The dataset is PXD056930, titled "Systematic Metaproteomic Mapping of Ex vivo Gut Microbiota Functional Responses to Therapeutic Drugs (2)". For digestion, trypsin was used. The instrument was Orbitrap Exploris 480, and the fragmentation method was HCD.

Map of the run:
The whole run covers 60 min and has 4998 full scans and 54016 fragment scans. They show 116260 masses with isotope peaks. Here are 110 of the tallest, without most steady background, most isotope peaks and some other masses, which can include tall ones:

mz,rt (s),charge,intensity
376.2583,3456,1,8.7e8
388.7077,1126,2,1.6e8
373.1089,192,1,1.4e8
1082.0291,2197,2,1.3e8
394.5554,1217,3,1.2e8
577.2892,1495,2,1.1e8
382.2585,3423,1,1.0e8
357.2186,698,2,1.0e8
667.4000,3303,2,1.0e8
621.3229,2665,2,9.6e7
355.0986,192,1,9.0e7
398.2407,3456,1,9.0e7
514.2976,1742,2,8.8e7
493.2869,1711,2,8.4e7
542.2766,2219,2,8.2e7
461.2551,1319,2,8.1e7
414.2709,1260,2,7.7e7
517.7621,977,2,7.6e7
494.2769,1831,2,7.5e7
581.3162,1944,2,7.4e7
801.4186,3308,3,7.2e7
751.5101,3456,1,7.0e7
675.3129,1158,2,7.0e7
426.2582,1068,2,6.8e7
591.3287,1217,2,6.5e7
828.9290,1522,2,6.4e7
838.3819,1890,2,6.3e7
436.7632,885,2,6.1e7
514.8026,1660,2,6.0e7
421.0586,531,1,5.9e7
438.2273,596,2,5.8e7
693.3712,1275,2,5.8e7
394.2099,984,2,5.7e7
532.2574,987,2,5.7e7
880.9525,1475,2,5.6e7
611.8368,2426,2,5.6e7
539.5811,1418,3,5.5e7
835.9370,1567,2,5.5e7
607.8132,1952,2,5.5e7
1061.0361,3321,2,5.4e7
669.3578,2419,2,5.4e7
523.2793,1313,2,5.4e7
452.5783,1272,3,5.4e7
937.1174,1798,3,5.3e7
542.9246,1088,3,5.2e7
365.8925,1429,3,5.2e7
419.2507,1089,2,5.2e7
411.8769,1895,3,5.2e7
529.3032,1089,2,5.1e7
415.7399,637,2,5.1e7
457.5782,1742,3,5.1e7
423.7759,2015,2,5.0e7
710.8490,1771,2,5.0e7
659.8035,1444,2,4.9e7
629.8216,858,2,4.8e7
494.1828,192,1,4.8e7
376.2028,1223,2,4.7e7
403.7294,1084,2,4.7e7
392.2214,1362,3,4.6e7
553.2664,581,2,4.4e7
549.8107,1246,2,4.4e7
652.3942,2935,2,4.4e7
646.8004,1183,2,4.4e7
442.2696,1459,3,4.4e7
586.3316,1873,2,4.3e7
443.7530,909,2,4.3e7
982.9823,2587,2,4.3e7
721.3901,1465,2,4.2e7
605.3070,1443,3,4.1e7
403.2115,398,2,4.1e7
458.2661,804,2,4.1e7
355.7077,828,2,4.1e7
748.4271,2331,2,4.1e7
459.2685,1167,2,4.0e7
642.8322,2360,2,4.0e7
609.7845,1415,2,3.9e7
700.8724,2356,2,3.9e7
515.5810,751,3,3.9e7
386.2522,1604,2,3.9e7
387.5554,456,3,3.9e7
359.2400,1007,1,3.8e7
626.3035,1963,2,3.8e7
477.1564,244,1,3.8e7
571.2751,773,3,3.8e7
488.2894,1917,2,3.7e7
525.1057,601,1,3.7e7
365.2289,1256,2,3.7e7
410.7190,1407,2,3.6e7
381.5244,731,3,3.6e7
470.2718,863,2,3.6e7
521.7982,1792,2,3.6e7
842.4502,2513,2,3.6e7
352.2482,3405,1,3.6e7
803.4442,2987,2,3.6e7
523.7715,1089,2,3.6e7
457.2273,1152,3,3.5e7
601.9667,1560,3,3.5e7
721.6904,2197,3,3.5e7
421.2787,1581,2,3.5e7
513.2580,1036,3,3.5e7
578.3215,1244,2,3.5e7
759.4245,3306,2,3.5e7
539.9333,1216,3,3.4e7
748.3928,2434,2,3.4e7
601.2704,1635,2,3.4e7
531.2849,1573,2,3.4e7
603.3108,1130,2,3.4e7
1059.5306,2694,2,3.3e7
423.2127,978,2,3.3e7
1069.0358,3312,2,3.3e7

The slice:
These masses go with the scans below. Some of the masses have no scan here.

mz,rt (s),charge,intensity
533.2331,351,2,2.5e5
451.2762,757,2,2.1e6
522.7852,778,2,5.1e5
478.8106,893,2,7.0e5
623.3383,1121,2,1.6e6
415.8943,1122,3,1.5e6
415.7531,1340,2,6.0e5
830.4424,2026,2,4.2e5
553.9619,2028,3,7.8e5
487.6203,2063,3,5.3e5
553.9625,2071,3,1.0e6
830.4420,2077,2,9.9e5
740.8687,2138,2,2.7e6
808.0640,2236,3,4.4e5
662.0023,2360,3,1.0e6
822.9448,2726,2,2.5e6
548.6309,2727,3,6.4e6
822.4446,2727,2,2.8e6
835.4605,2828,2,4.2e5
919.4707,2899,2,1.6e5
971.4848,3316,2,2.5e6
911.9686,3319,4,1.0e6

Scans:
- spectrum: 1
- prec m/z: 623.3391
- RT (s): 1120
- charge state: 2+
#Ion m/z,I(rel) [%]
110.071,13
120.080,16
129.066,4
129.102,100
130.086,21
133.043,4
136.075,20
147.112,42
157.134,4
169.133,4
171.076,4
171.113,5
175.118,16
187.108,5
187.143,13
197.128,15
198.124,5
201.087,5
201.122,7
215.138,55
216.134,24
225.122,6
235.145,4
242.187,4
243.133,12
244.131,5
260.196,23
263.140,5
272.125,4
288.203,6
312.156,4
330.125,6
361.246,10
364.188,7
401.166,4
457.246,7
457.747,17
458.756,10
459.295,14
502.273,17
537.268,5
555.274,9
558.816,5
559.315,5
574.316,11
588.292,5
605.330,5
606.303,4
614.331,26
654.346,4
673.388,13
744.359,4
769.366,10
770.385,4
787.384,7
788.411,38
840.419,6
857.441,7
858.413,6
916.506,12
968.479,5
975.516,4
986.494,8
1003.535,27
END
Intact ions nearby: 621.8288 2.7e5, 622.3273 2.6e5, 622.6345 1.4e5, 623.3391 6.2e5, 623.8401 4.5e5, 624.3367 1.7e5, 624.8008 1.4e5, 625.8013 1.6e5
Proposed sequence: ELSKDVDAQLK
Confidence: 0.99
Alternatives: nothing close
Annotation:
129.10  y1-18
130.09  y1-17
147.11  y1
198.12  int SK-18
201.12  int LS
215.14  a2
216.13  int SK
225.12  b2-18
242.19  y2-18
243.13  b2
260.20  y2
312.16  b3-18
401.17  int DVDA
458.76  y8^2+
459.30  y4
502.27  y9^2+
555.27  b5-18
558.82  y10^2+
559.32  y10^2+ M+1
574.32  y5
614.33  parent-18^2+
654.35  b6-18
673.39  y6
769.37  b7-18
787.38  b7
788.41  y7
840.42  b8-18
858.41  b8
916.51  y8
968.48  b9-18
1003.54  y9

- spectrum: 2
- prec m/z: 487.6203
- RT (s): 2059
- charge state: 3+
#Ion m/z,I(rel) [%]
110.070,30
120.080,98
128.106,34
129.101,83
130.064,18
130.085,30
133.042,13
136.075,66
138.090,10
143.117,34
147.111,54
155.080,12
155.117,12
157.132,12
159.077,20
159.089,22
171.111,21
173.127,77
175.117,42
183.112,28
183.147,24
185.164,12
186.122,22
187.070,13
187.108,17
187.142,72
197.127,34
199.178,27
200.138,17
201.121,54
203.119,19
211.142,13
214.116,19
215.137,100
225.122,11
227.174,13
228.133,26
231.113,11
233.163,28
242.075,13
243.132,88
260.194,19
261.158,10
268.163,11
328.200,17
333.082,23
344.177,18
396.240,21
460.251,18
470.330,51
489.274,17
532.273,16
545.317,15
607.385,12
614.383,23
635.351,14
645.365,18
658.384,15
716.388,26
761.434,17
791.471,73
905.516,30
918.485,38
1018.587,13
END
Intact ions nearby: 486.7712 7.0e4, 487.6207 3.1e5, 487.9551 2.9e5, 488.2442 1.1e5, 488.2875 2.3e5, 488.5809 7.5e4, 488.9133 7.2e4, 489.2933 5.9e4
Proposed sequence: VTLEINPSHPLLK
Confidence: 0.99
Alternatives: nothing close
Annotation:
110.07  immonium H
129.10  y1-18
130.09  y1-17
147.11  y1
173.13  a2
183.11  b2-18
187.14  y3^2+
201.12  b2
260.19  y2
344.18  int TLE
396.24  y7^2+
470.33  y4
607.39  y5
645.37  int PSHPLL
791.47  y7
905.52  y8
1018.59  y9

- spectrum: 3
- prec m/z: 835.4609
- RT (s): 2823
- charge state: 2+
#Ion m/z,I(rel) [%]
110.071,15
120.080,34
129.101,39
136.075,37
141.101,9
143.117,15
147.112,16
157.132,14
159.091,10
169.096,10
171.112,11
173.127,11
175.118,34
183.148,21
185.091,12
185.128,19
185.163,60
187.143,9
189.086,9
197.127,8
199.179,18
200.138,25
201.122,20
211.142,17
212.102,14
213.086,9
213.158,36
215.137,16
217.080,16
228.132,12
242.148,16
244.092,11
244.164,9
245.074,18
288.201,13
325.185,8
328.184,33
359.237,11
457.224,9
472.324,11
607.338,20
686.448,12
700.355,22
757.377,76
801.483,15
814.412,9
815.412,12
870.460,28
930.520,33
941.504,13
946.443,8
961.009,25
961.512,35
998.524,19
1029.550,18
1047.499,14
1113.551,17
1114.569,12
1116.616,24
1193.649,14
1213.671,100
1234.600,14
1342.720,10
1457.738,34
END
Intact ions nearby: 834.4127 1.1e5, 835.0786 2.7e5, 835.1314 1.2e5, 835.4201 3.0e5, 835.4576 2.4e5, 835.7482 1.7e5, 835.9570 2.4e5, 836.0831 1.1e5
Proposed sequence: LVDEPSVEDTIAILR
Confidence: 0.90
Alternatives: nothing close
Annotation:
175.12  y1
185.16  a2
213.16  b2
288.20  y2
328.18  b3
457.22  b4
472.32  y4
607.34  y11^2+
686.45  y6
801.48  y7
930.52  y8
1116.62  y10
1213.67  y11
1342.72  y12
1457.74  y13

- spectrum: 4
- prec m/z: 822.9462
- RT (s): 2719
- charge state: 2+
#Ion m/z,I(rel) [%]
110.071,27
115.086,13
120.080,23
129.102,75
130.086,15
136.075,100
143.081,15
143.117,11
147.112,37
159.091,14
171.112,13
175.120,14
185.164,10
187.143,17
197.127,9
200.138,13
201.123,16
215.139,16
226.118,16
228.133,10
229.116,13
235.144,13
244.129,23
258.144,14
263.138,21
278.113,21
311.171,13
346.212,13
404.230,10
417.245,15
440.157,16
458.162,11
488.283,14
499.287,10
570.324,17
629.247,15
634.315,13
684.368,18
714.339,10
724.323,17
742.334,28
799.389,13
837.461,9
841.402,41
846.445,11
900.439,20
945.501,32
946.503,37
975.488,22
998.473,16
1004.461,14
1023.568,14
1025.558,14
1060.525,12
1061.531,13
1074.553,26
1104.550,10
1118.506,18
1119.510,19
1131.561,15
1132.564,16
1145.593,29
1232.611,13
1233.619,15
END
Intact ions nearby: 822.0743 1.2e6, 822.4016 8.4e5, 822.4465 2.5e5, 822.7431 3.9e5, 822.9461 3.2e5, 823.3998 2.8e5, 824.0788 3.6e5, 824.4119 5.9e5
Proposed sequence: AAIDKAVENLMAAAQK isolated at M+1
Confidence: 0.99
Alternatives: nothing close
Annotation:
115.09  a2
129.10  y1-18
130.09  y1-17
143.08  b2
147.11  y1
258.14  y2-17
346.21  y3
417.25  y4
488.28  y5
499.29  b5
570.32  b6
846.45  y8
975.49  y9
1025.56  b10
1074.55  y10
1145.59  y11

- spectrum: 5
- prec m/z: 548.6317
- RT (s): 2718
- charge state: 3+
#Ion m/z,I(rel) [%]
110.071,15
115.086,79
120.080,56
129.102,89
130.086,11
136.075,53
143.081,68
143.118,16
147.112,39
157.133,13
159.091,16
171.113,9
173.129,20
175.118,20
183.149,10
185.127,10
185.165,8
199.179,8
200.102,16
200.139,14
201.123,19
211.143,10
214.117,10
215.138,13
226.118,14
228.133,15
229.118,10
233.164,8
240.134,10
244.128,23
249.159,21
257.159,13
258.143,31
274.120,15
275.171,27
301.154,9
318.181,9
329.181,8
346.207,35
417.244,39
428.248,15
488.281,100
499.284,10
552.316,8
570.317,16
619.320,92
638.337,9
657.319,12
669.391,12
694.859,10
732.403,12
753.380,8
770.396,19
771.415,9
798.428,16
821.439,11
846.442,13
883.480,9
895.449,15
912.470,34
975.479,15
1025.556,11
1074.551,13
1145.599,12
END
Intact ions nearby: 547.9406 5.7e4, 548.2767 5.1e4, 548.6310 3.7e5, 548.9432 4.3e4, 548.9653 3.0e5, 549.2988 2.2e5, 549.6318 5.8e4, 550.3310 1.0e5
Proposed sequence: AAIDKAVENLMAAAQK
Confidence: 0.99
Alternatives: nothing close
Annotation:
115.09  a2
129.10  y1-18
130.09  y1-17
143.08  b2
143.12  int AV-28
147.11  y1
157.13  int AI-28
171.11  int AV
185.13  int AI
200.10  int AQ
200.14  int KA
201.12  int ID-28
214.12  int AAA
228.13  int NL
229.12  int ID
244.13  int DK
257.16  y2-18
258.14  y2-17
274.12  int MAA
275.17  y2
329.18  y3-17
346.21  y3
417.24  y4
428.25  int AIDK
488.28  y5
499.28  b5
552.32  b6-18
570.32  b6
619.32  y6
669.39  b7
694.86  y13^2+
732.40  y7
798.43  b8
846.44  y8
895.45  b9-17
912.47  b9
975.48  y9
1025.56  b10
1074.55  y10
1145.60  y11

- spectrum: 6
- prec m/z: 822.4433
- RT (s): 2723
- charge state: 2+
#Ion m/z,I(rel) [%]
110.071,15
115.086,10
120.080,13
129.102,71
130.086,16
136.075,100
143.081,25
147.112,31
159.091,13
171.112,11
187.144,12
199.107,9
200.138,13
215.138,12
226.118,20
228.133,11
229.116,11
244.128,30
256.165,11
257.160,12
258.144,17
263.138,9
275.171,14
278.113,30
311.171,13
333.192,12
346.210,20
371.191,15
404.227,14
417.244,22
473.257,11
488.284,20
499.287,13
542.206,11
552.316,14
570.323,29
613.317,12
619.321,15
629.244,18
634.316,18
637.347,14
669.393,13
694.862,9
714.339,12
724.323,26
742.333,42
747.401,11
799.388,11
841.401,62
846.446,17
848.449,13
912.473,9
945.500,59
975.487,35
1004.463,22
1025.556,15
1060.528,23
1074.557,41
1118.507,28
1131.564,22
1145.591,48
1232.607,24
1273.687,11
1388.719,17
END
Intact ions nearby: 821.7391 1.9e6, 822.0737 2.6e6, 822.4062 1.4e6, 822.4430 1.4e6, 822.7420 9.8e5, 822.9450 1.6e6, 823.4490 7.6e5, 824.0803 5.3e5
The same neutral mass as scan 5, in a different charge state and at about the same time. The peaks in common include that scan's y4, y5, y6, y8, y9, y10, y11 and y13^2+.
Proposed sequence: AAIDKAVENLMAAAQK
Confidence: 0.99
Alternatives: nothing close
Annotation:
115.09  a2
129.10  y1-18
130.09  y1-17
143.08  b2
147.11  y1
256.17  b3
257.16  y2-18
258.14  y2-17
275.17  y2
346.21  y3
371.19  b4
417.24  y4
488.28  y5
499.29  b5
552.32  b6-18
570.32  b6
619.32  y6
637.35  y12^2+
669.39  b7
694.86  y13^2+
846.45  y8
912.47  b9
975.49  y9
1025.56  b10
1074.56  y10
1145.59  y11
1273.69  y12
1388.72  y13
Likely co-fragmented peptide: TTSHDSIVYNLTADPTLTEAWK/3 at m/z 821.74, with y2 333.19, y3 404.23, y5 634.32, b7 742.33, y6 747.40, b8 841.40, y7 848.45, y8 945.50, b9 1004.46, y9 1060.53, b10 1118.51, y10 1131.56, y11 1232.61

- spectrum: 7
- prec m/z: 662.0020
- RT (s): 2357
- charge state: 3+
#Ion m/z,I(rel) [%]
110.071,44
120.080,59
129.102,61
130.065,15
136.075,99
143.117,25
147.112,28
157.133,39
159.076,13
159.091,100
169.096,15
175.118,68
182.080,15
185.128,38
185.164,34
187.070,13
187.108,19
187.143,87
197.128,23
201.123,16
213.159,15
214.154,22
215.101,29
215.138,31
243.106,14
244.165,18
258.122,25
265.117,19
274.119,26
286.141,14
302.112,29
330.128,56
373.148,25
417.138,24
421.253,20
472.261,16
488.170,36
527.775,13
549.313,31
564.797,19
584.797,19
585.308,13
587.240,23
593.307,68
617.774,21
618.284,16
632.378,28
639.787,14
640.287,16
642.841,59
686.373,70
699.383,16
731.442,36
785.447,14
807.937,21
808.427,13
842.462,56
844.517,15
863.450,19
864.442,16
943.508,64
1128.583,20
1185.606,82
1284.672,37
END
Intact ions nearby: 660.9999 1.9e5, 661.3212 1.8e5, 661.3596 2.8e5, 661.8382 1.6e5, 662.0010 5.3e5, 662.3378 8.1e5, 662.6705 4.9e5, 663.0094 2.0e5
Proposed sequence: VDDWAIVGGQTGVHQFVR
Confidence: 0.90
Alternatives: nothing close
Annotation:
110.07  immonium H
120.08  immonium F
157.13  int AI-28
159.08  int TG
159.09  immonium W
175.12  y1
185.13  int AI
185.16  int IV-28
187.11  a2
213.16  int IV
215.10  b2
243.11  int GGQ
258.12  int WA
274.12  int DW-28
302.11  int DW
330.13  b3
373.15  int DWA
417.14  int DDW
421.25  y3
472.26  y8^2+
527.78  y9-17^2+
549.31  y4
564.80  y10^2+
584.80  y11-17^2+
587.24  b5
593.31  y11^2+
642.84  y12^2+
686.37  y5
699.38  y13^2+
785.45  y6
842.46  y7
943.51  y8
1128.58  y10
1185.61  y11
1284.67  y12

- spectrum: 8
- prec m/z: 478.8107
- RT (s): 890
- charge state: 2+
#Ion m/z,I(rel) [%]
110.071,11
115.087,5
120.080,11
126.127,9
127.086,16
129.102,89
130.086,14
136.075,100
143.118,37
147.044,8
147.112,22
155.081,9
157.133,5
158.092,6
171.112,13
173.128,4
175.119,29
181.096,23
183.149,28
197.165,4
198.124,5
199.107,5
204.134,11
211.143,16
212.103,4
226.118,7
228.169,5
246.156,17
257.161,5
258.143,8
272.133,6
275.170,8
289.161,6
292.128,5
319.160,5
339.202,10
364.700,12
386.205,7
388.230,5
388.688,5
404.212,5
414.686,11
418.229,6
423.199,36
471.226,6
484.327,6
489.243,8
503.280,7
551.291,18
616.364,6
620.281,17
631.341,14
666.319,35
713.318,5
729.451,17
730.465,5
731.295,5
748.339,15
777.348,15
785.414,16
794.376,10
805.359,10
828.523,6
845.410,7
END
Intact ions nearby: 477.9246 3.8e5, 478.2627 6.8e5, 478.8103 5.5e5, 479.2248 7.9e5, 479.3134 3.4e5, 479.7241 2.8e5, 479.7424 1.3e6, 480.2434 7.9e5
Proposed sequence: KVLLVEQK
Confidence: 0.90
Alternatives: nothing close
Annotation:
129.10  y1-18
130.09  y1-17
147.11  y1
211.14  b2-17
228.17  b2
257.16  y2-18
258.14  y2-17
275.17  y2
386.21  y3-18
404.21  y3
503.28  y4
616.36  y5
729.45  y6
828.52  y7

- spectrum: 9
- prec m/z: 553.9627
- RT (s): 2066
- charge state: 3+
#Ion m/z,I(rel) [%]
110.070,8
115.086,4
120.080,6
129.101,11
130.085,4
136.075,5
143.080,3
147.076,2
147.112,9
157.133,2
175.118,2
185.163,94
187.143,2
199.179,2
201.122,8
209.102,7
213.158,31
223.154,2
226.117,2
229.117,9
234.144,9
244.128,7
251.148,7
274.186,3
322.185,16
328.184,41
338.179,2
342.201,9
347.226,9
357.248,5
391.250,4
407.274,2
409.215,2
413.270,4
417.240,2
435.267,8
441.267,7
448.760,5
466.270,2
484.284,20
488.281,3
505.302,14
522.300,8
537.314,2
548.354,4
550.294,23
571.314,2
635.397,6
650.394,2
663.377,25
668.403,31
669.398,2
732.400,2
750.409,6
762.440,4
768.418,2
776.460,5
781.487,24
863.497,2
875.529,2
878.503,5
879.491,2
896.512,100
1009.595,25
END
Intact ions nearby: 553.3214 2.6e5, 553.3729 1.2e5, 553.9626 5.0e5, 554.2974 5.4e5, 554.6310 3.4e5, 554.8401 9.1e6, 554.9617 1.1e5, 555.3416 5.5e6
Against scan 5, the neutral mass is about 15.99 Da heavier. Shared peaks include that scan's b2, b7, y1, y4 and y5.
Proposed sequence: AAIDKAVENLM[Oxidation]AAAQK
Confidence: 0.90
Alternatives: nothing close
Annotation:
115.09  a2
129.10  y1-18
130.09  y1-17
143.08  b2
147.11  y1
417.24  y4
488.28  y5
571.31  y6-64
669.40  b7
750.41  y14-18^2+
Likely co-fragmented peptide: VLDLIAHISK/2 at m/z 554.84, with b2 213.16, y2 234.14, b3 328.18, y3 347.23, b4 441.27, y4 484.28, y6 668.40, b7 762.44, y7 781.49, b8 875.53, y8 896.51, y9 1009.60

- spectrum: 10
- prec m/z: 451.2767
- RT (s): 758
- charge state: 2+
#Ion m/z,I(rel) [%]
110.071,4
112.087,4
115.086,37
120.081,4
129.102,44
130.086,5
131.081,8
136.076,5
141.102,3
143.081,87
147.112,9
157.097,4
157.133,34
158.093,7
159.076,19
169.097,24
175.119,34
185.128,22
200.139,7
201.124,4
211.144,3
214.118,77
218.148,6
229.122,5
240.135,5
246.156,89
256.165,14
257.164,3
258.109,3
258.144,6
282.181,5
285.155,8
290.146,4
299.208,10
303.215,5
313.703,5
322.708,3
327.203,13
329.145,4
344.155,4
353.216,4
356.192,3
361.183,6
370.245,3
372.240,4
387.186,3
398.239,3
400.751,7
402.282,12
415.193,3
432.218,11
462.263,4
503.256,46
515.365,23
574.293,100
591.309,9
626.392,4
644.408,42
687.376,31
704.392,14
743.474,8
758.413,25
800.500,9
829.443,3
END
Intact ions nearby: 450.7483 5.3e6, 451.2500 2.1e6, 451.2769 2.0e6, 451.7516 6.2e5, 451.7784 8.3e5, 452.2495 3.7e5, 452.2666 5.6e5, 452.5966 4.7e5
Proposed sequence: TGVEIVKR
Confidence: 0.99
Alternatives: nothing close
Annotation:
112.09  immonium R-17
131.08  a2
158.09  y1-17
159.08  b2
175.12  y1
240.14  b3-18
258.14  b3
303.22  y2
313.70  y5-18^2+
322.71  y5^2+
372.24  y6^2+
387.19  b4
400.75  y7^2+
402.28  y3
515.37  y4
626.39  y5-18
644.41  y5
743.47  y6
800.50  y7

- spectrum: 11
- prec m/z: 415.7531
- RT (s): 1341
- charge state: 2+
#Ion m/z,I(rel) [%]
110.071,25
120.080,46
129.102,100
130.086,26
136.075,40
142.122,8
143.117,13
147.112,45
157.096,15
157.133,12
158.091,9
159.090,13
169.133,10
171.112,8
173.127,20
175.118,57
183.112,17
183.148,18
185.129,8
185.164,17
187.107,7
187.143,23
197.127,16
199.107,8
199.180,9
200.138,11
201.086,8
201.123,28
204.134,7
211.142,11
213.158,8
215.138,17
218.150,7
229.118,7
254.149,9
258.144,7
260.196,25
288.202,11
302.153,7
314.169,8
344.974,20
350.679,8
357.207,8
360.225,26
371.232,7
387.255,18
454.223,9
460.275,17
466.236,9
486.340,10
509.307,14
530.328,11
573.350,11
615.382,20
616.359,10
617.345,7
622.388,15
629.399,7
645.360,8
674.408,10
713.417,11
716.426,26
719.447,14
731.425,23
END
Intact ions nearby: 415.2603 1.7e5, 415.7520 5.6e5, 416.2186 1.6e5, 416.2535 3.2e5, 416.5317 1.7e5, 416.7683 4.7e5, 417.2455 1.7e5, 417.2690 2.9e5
Proposed sequence: VGTLAELK
Confidence: 0.90
Alternatives: nothing close
Annotation:
129.10  a2
130.09  y1-17
147.11  y1
157.10  b2
258.14  b3
260.20  y2
314.17  int LAE
357.21  y7-18^2+
371.23  b4
460.28  y4
573.35  y5
674.41  y6
713.42  y7-18
731.43  y7

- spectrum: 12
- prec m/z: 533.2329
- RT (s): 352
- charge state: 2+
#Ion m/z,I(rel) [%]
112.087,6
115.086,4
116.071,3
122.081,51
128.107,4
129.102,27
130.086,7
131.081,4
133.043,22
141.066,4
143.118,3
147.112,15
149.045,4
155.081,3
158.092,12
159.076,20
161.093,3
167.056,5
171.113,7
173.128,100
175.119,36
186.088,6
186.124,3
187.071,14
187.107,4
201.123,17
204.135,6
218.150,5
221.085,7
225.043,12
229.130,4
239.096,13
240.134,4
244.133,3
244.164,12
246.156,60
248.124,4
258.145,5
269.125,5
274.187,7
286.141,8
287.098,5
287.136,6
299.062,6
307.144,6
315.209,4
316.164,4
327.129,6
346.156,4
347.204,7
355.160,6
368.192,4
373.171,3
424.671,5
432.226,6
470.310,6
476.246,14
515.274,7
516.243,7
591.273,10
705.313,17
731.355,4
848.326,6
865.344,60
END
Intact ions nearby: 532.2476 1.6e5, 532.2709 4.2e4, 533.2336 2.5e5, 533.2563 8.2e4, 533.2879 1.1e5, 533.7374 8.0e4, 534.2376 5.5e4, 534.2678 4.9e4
Proposed sequence: TVC[Carbamidomethyl]NDETAR
Confidence: 0.99
Alternatives: nothing close
Annotation:
112.09  immonium R-17
133.04  immonium C(cam)
158.09  y1-17
173.13  a2
175.12  y1
201.12  b2
229.13  y2-17
246.16  y2
287.14  y5-18^2+
347.20  y3
476.25  y4
591.27  y5
705.31  y6
848.33  y7-17
865.34  y7

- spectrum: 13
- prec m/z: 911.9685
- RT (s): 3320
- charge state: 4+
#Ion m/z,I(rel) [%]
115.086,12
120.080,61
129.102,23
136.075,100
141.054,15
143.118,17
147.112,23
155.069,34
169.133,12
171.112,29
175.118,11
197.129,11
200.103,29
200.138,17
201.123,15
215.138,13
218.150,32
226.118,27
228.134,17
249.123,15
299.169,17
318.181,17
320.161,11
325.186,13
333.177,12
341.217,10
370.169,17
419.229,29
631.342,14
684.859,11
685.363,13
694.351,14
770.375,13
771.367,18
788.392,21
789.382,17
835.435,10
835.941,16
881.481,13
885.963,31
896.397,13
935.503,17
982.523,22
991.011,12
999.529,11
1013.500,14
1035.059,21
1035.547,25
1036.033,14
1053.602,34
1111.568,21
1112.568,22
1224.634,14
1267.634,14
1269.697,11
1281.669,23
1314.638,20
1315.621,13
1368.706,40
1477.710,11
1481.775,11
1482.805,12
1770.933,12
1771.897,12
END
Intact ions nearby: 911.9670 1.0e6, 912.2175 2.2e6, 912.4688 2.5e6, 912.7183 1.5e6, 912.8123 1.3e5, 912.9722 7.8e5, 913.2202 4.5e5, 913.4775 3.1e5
Proposed sequence: unknown

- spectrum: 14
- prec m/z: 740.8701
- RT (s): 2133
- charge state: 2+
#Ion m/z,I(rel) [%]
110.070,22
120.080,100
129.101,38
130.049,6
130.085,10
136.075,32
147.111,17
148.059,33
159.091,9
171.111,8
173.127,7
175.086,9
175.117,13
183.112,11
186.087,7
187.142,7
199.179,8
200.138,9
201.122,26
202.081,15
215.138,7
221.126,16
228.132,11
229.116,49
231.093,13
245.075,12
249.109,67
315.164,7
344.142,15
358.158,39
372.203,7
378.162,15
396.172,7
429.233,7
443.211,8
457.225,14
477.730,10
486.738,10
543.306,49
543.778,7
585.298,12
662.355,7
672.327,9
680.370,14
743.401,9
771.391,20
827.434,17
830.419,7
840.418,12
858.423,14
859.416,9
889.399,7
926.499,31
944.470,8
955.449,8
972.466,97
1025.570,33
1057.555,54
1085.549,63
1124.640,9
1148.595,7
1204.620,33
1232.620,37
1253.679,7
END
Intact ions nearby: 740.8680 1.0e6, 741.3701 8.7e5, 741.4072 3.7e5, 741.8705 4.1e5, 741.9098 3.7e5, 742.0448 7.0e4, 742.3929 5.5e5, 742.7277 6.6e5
Proposed sequence: IAREDSVSNLFTE
Confidence: 0.99
Alternatives: nothing close
Annotation:
120.08  immonium F
130.05  y1-18
148.06  y1
200.14  int NL-28
202.08  int SN
228.13  int NL
231.09  y2-18
245.08  int ED
249.11  y2
315.16  int SNL
378.16  y3-18
396.17  y3
477.73  b9-18^2+
486.74  b9^2+
585.30  b5
672.33  b6
743.40  a7
771.39  b7
840.42  b8-18
858.42  b8
944.47  a9
955.45  b9-17
972.47  b9
1057.56  a10
1085.55  b10
1204.62  a11
1232.62  b11
Likely co-fragmented peptide: IDEVVVFHPLGEK/2 at m/z 741.40, with y1 147.11, b2 229.12, b3 358.16, b4 457.23, y5 543.31, y6 680.37, y7 827.43, y8 926.50, y9 1025.57, y10 1124.64, y11 1253.68

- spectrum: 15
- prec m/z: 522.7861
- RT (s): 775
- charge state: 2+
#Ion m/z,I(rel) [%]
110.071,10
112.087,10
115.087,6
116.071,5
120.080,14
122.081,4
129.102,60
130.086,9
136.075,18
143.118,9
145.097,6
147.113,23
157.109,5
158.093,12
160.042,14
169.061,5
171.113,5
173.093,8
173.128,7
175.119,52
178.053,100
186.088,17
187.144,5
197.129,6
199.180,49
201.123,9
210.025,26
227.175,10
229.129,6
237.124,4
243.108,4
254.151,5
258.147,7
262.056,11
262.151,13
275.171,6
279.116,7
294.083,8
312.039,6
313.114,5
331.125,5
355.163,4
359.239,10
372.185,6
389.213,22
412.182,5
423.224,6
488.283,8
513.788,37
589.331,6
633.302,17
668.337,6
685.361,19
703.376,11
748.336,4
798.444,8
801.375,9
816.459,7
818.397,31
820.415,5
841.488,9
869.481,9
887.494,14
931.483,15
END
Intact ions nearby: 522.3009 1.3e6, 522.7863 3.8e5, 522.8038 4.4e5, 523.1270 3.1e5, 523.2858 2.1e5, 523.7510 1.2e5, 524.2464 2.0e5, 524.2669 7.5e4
Proposed sequence: ILDNTVNQK
Confidence: 0.99
Alternatives: nothing close
Annotation:
129.10  y1-18
130.09  y1-17
147.11  y1
199.18  a2
227.18  b2
258.15  y2-17
275.17  y2
313.11  int DNT-18
331.13  int DNT
372.19  y3-17
389.21  y3
488.28  y4
513.79  parent-18^2+
589.33  y5
685.36  y6-18
703.38  y6
801.38  y7-17
818.40  y7
931.48  y8

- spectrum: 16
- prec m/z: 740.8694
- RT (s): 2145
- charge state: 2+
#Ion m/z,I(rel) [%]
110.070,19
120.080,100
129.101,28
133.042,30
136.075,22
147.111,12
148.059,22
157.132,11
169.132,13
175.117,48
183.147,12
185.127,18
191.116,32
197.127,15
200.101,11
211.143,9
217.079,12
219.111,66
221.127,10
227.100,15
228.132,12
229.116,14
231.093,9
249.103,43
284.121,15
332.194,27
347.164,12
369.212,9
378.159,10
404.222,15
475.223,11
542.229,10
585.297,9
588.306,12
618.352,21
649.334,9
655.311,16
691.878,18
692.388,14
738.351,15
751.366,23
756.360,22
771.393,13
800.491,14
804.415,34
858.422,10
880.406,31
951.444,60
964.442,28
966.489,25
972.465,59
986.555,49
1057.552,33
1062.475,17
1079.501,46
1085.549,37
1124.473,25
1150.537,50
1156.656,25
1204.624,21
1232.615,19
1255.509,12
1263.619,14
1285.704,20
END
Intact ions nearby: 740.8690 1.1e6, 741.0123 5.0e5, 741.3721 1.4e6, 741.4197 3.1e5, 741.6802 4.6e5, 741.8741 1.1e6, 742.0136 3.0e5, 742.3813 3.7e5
Same precursor as scan 14 and at about the same time. Shared peaks include scan 14's b5, b7, b8, b9, b10, b11, y1 and y2.
Proposed sequence: IAREDSVSNLFTE
Confidence: 0.99
Alternatives: nothing close
Annotation:
120.08  immonium F
148.06  y1
157.13  a2
185.13  b2
231.09  y2-18
249.10  y2
378.16  y3-18
585.30  b5
771.39  b7
858.42  b8
972.47  b9
1057.55  a10
1085.55  b10
1204.62  a11
1232.62  b11
Likely co-fragmented peptide: AFEHGITPIMC[Carbamidomethyl]C[Carbamidomethyl]GETLTQR/3 at m/z 741.01, with y1 175.12, b2 219.11, y3 404.22, b5 542.23, y5 618.35, b6 655.31, b7 756.36, y7 804.42, y8 964.44, b9 966.49, y9 1124.47, y10 1255.51

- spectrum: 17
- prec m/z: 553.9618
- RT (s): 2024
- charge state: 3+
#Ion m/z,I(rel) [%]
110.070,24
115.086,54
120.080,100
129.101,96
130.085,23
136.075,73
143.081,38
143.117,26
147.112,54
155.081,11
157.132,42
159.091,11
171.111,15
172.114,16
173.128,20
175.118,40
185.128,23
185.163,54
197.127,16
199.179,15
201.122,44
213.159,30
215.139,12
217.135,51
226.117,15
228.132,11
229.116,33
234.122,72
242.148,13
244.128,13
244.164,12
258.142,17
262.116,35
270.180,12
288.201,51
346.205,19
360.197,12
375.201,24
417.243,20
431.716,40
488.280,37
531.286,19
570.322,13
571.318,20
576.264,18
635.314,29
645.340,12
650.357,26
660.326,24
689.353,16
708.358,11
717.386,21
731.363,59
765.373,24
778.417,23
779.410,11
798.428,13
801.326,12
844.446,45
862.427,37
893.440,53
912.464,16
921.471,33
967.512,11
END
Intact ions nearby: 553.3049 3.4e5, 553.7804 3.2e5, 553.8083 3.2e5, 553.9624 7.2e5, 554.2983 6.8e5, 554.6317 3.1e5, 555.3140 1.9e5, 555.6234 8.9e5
The same precursor as scan 9. The peaks in common include scan 9's b2, y1, y4 and y5.
Proposed sequence: AAIDKAVENLM[Oxidation]AAAQK
Confidence: 0.99
Alternatives: nothing close
Annotation:
115.09  a2
129.10  y1-18
130.09  y1-17
143.08  b2
147.11  y1
258.14  y2-17
346.21  y3
417.24  y4
488.28  y5
570.32  b6
571.32  y6-64
635.31  y6
645.34  y12^2+
731.36  y7-17
798.43  b8
862.43  y8
912.46  b9

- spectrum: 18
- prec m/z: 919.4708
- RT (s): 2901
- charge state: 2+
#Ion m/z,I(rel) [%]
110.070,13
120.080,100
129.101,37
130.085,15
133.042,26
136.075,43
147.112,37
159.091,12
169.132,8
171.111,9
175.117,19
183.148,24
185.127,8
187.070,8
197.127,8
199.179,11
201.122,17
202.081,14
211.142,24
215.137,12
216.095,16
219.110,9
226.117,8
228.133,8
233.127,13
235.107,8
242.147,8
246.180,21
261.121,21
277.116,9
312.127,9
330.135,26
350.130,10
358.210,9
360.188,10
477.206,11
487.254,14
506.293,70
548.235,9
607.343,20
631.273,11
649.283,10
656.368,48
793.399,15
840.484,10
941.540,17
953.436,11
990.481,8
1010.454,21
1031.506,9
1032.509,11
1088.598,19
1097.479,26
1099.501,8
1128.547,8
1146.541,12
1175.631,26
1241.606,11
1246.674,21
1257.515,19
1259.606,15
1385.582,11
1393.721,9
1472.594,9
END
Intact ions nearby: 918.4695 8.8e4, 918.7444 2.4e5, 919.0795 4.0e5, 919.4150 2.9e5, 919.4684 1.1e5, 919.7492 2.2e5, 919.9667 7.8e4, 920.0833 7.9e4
Proposed sequence: AAMGNFASFTAIPGVEVR
Confidence: 0.90
Alternatives: nothing close
Annotation:
120.08  immonium F
175.12  y1
656.37  y6
840.48  y8
941.54  y9
1088.60  y10
1175.63  y11
1246.67  y12
1393.72  y13
Likely co-fragmented peptide: NSQFATPLFEFSGAC[Carbamidomethyl]SGC[Carbamidomethyl]GETPYVK/3 at m/z 918.74, with y1 147.11, b2 202.08, y2 246.18, b3 330.14, b4 477.21, y4 506.29, y5 607.34, y7 793.40, y8 953.44, y9 1010.45, y10 1097.48, y11 1257.52, y14 1472.59

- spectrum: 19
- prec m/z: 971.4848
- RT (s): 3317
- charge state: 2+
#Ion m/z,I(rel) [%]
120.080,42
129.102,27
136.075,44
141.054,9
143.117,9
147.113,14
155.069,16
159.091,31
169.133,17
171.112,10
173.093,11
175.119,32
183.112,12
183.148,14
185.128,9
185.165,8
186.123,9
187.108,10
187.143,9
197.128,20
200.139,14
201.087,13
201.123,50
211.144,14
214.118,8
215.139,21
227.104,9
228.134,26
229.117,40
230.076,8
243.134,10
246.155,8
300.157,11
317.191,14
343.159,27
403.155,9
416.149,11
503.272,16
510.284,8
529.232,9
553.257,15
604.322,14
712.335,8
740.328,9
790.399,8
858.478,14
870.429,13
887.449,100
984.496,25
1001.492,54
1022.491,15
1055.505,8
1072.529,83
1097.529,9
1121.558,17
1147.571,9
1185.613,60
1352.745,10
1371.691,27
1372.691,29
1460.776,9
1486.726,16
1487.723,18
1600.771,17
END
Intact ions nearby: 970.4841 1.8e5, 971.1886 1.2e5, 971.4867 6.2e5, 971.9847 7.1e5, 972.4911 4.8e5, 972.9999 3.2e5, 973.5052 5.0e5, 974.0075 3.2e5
Proposed sequence: EVLNDWLANPWTWAAR
Confidence: 0.99
Alternatives: nothing close
Annotation:
159.09  immonium W
175.12  y1
185.13  int LA
200.14  int LN-28
201.12  a2
228.13  int LN
229.12  b2
230.08  int ND
246.16  y2
317.19  y3
343.16  int LND
503.27  y4
553.26  b5-18
604.32  y5
740.33  b6-17
790.40  y6
870.43  b7
887.45  y7
1001.49  y8
1055.51  b9
1072.53  y9
1185.61  y10
1371.69  y11
1372.69  y11 M+1
1486.73  y12
1487.72  y12 M+1
1600.77  y13

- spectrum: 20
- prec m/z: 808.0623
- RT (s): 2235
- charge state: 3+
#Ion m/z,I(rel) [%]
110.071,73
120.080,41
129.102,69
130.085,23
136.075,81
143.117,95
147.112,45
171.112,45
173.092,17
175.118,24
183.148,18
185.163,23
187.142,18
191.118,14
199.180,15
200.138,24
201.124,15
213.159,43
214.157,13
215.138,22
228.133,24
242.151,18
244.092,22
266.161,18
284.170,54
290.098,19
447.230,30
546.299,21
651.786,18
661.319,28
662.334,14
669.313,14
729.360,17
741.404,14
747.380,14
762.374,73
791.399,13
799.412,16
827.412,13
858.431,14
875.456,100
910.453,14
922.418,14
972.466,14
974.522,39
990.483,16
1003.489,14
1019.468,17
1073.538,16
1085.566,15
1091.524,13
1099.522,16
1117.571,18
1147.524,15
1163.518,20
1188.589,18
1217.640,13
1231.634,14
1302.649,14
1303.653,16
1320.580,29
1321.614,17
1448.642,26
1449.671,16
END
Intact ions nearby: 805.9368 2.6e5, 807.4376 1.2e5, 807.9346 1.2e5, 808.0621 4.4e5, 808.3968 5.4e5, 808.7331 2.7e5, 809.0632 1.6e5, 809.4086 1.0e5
Proposed sequence: GLMTTVHSYTNDQVLTDVYHK
Confidence: 0.99
Alternatives: nothing close
Annotation:
110.07  immonium H
129.10  y1-18
130.09  y1-17
136.08  immonium Y
143.12  a2
147.11  y1
171.11  b2
185.16  int VL-28
187.14  int LT-28
200.14  int QV-28
201.12  int TV
213.16  int VL
215.14  int LT
228.13  int QV
244.09  int DQ
266.16  y2-18
284.17  y2
447.23  y3
546.30  y4
651.79  b12-18^2+
661.32  y5
762.37  y6
799.41  a8
827.41  b8
858.43  y7-17
875.46  y7
972.47  b9-18
974.52  y8
1085.57  y9-17
1091.52  b10
1320.58  b12
1448.64  b13

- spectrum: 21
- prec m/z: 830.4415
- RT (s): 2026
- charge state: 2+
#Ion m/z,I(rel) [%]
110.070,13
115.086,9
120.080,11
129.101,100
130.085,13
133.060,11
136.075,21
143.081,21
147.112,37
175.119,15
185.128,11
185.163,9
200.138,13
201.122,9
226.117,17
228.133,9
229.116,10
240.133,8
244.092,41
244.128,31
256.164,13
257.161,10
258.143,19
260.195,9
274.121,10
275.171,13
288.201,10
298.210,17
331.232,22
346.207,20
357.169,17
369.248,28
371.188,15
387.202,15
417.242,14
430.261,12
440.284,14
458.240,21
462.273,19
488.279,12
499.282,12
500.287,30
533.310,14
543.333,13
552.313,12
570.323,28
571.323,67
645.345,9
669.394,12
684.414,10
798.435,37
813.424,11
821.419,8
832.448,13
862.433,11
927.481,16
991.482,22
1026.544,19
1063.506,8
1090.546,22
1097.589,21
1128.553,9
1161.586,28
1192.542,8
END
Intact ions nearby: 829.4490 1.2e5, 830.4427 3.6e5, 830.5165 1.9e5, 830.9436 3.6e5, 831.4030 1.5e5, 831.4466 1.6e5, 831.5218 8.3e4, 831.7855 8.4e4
Same neutral mass as scan 9, at another charge. Shared peaks include that scan's b2, b7, y1, y4 and y5.
Proposed sequence: AAIDKAVENLM[Oxidation]AAAQK
Confidence: 0.99
Alternatives: nothing close
Annotation:
115.09  a2
129.10  y1-18
130.09  y1-17
143.08  b2
147.11  y1
256.16  b3
257.16  y2-18
258.14  y2-17
275.17  y2
346.21  y3
371.19  b4
417.24  y4
488.28  y5
499.28  b5
552.31  b6-18
570.32  b6
645.35  y12^2+
669.39  b7
798.44  b8
821.42  parent-18^2+
862.43  y8
927.48  y9-64
991.48  y9
1026.54  y10-64
1090.55  y10
1097.59  y11-64
1161.59  y11

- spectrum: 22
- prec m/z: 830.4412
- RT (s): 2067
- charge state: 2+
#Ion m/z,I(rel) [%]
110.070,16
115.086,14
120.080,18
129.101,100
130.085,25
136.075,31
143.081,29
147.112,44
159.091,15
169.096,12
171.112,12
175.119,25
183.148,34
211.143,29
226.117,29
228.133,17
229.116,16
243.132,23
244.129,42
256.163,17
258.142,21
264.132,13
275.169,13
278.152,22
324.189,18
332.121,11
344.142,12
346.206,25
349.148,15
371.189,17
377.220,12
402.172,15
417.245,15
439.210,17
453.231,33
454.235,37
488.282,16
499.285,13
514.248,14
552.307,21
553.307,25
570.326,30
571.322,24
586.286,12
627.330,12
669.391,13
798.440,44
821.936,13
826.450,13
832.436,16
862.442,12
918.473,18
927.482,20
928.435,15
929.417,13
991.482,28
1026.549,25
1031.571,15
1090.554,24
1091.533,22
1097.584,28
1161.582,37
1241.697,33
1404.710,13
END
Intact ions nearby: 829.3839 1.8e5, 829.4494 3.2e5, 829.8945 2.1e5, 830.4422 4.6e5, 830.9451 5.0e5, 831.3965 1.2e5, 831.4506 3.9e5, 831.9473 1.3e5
Same precursor as scan 21. Recurring here: scan 21's y2, y3, y4, y5, y8, y9, y10 and y11.
Proposed sequence: AAIDKAVENLM[Oxidation]AAAQK
Confidence: 0.99
Alternatives: nothing close
Annotation:
115.09  a2
129.10  y1-18
130.09  y1-17
143.08  b2
147.11  y1
256.16  b3
258.14  y2-17
275.17  y2
346.21  y3
371.19  b4
417.25  y4
488.28  y5
499.29  b5
552.31  b6-18
570.33  b6
669.39  b7
798.44  b8
821.94  parent-17^2+
862.44  y8
927.48  y9-64
991.48  y9
1026.55  y10-64
1090.55  y10
1097.58  y11-64
1161.58  y11
1404.71  y13

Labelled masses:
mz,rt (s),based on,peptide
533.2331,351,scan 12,TVC[Carbamidomethyl]NDETAR
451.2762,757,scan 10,TGVEIVKR
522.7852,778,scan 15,ILDNTVNQK
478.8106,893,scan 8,KVLLVEQK
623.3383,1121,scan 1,ELSKDVDAQLK
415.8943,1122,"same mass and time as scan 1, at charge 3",ELSKDVDAQLK
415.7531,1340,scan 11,VGTLAELK
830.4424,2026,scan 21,AAIDKAVENLM[Oxidation]AAAQK
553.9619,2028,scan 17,AAIDKAVENLM[Oxidation]AAAQK
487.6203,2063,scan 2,VTLEINPSHPLLK
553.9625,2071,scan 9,AAIDKAVENLM[Oxidation]AAAQK
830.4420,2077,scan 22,AAIDKAVENLM[Oxidation]AAAQK
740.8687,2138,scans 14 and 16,IAREDSVSNLFTE
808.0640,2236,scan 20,GLMTTVHSYTNDQVLTDVYHK
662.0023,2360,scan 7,VDDWAIVGGQTGVHQFVR
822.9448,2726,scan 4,AAIDKAVENLMAAAQK isolated at M+1
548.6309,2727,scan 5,AAIDKAVENLMAAAQK
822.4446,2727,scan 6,AAIDKAVENLMAAAQK
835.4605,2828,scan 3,LVDEPSVEDTIAILR
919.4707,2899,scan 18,AAMGNFASFTAIPGVEVR
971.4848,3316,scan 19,EVLNDWLANPWTWAAR
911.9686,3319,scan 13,unassigned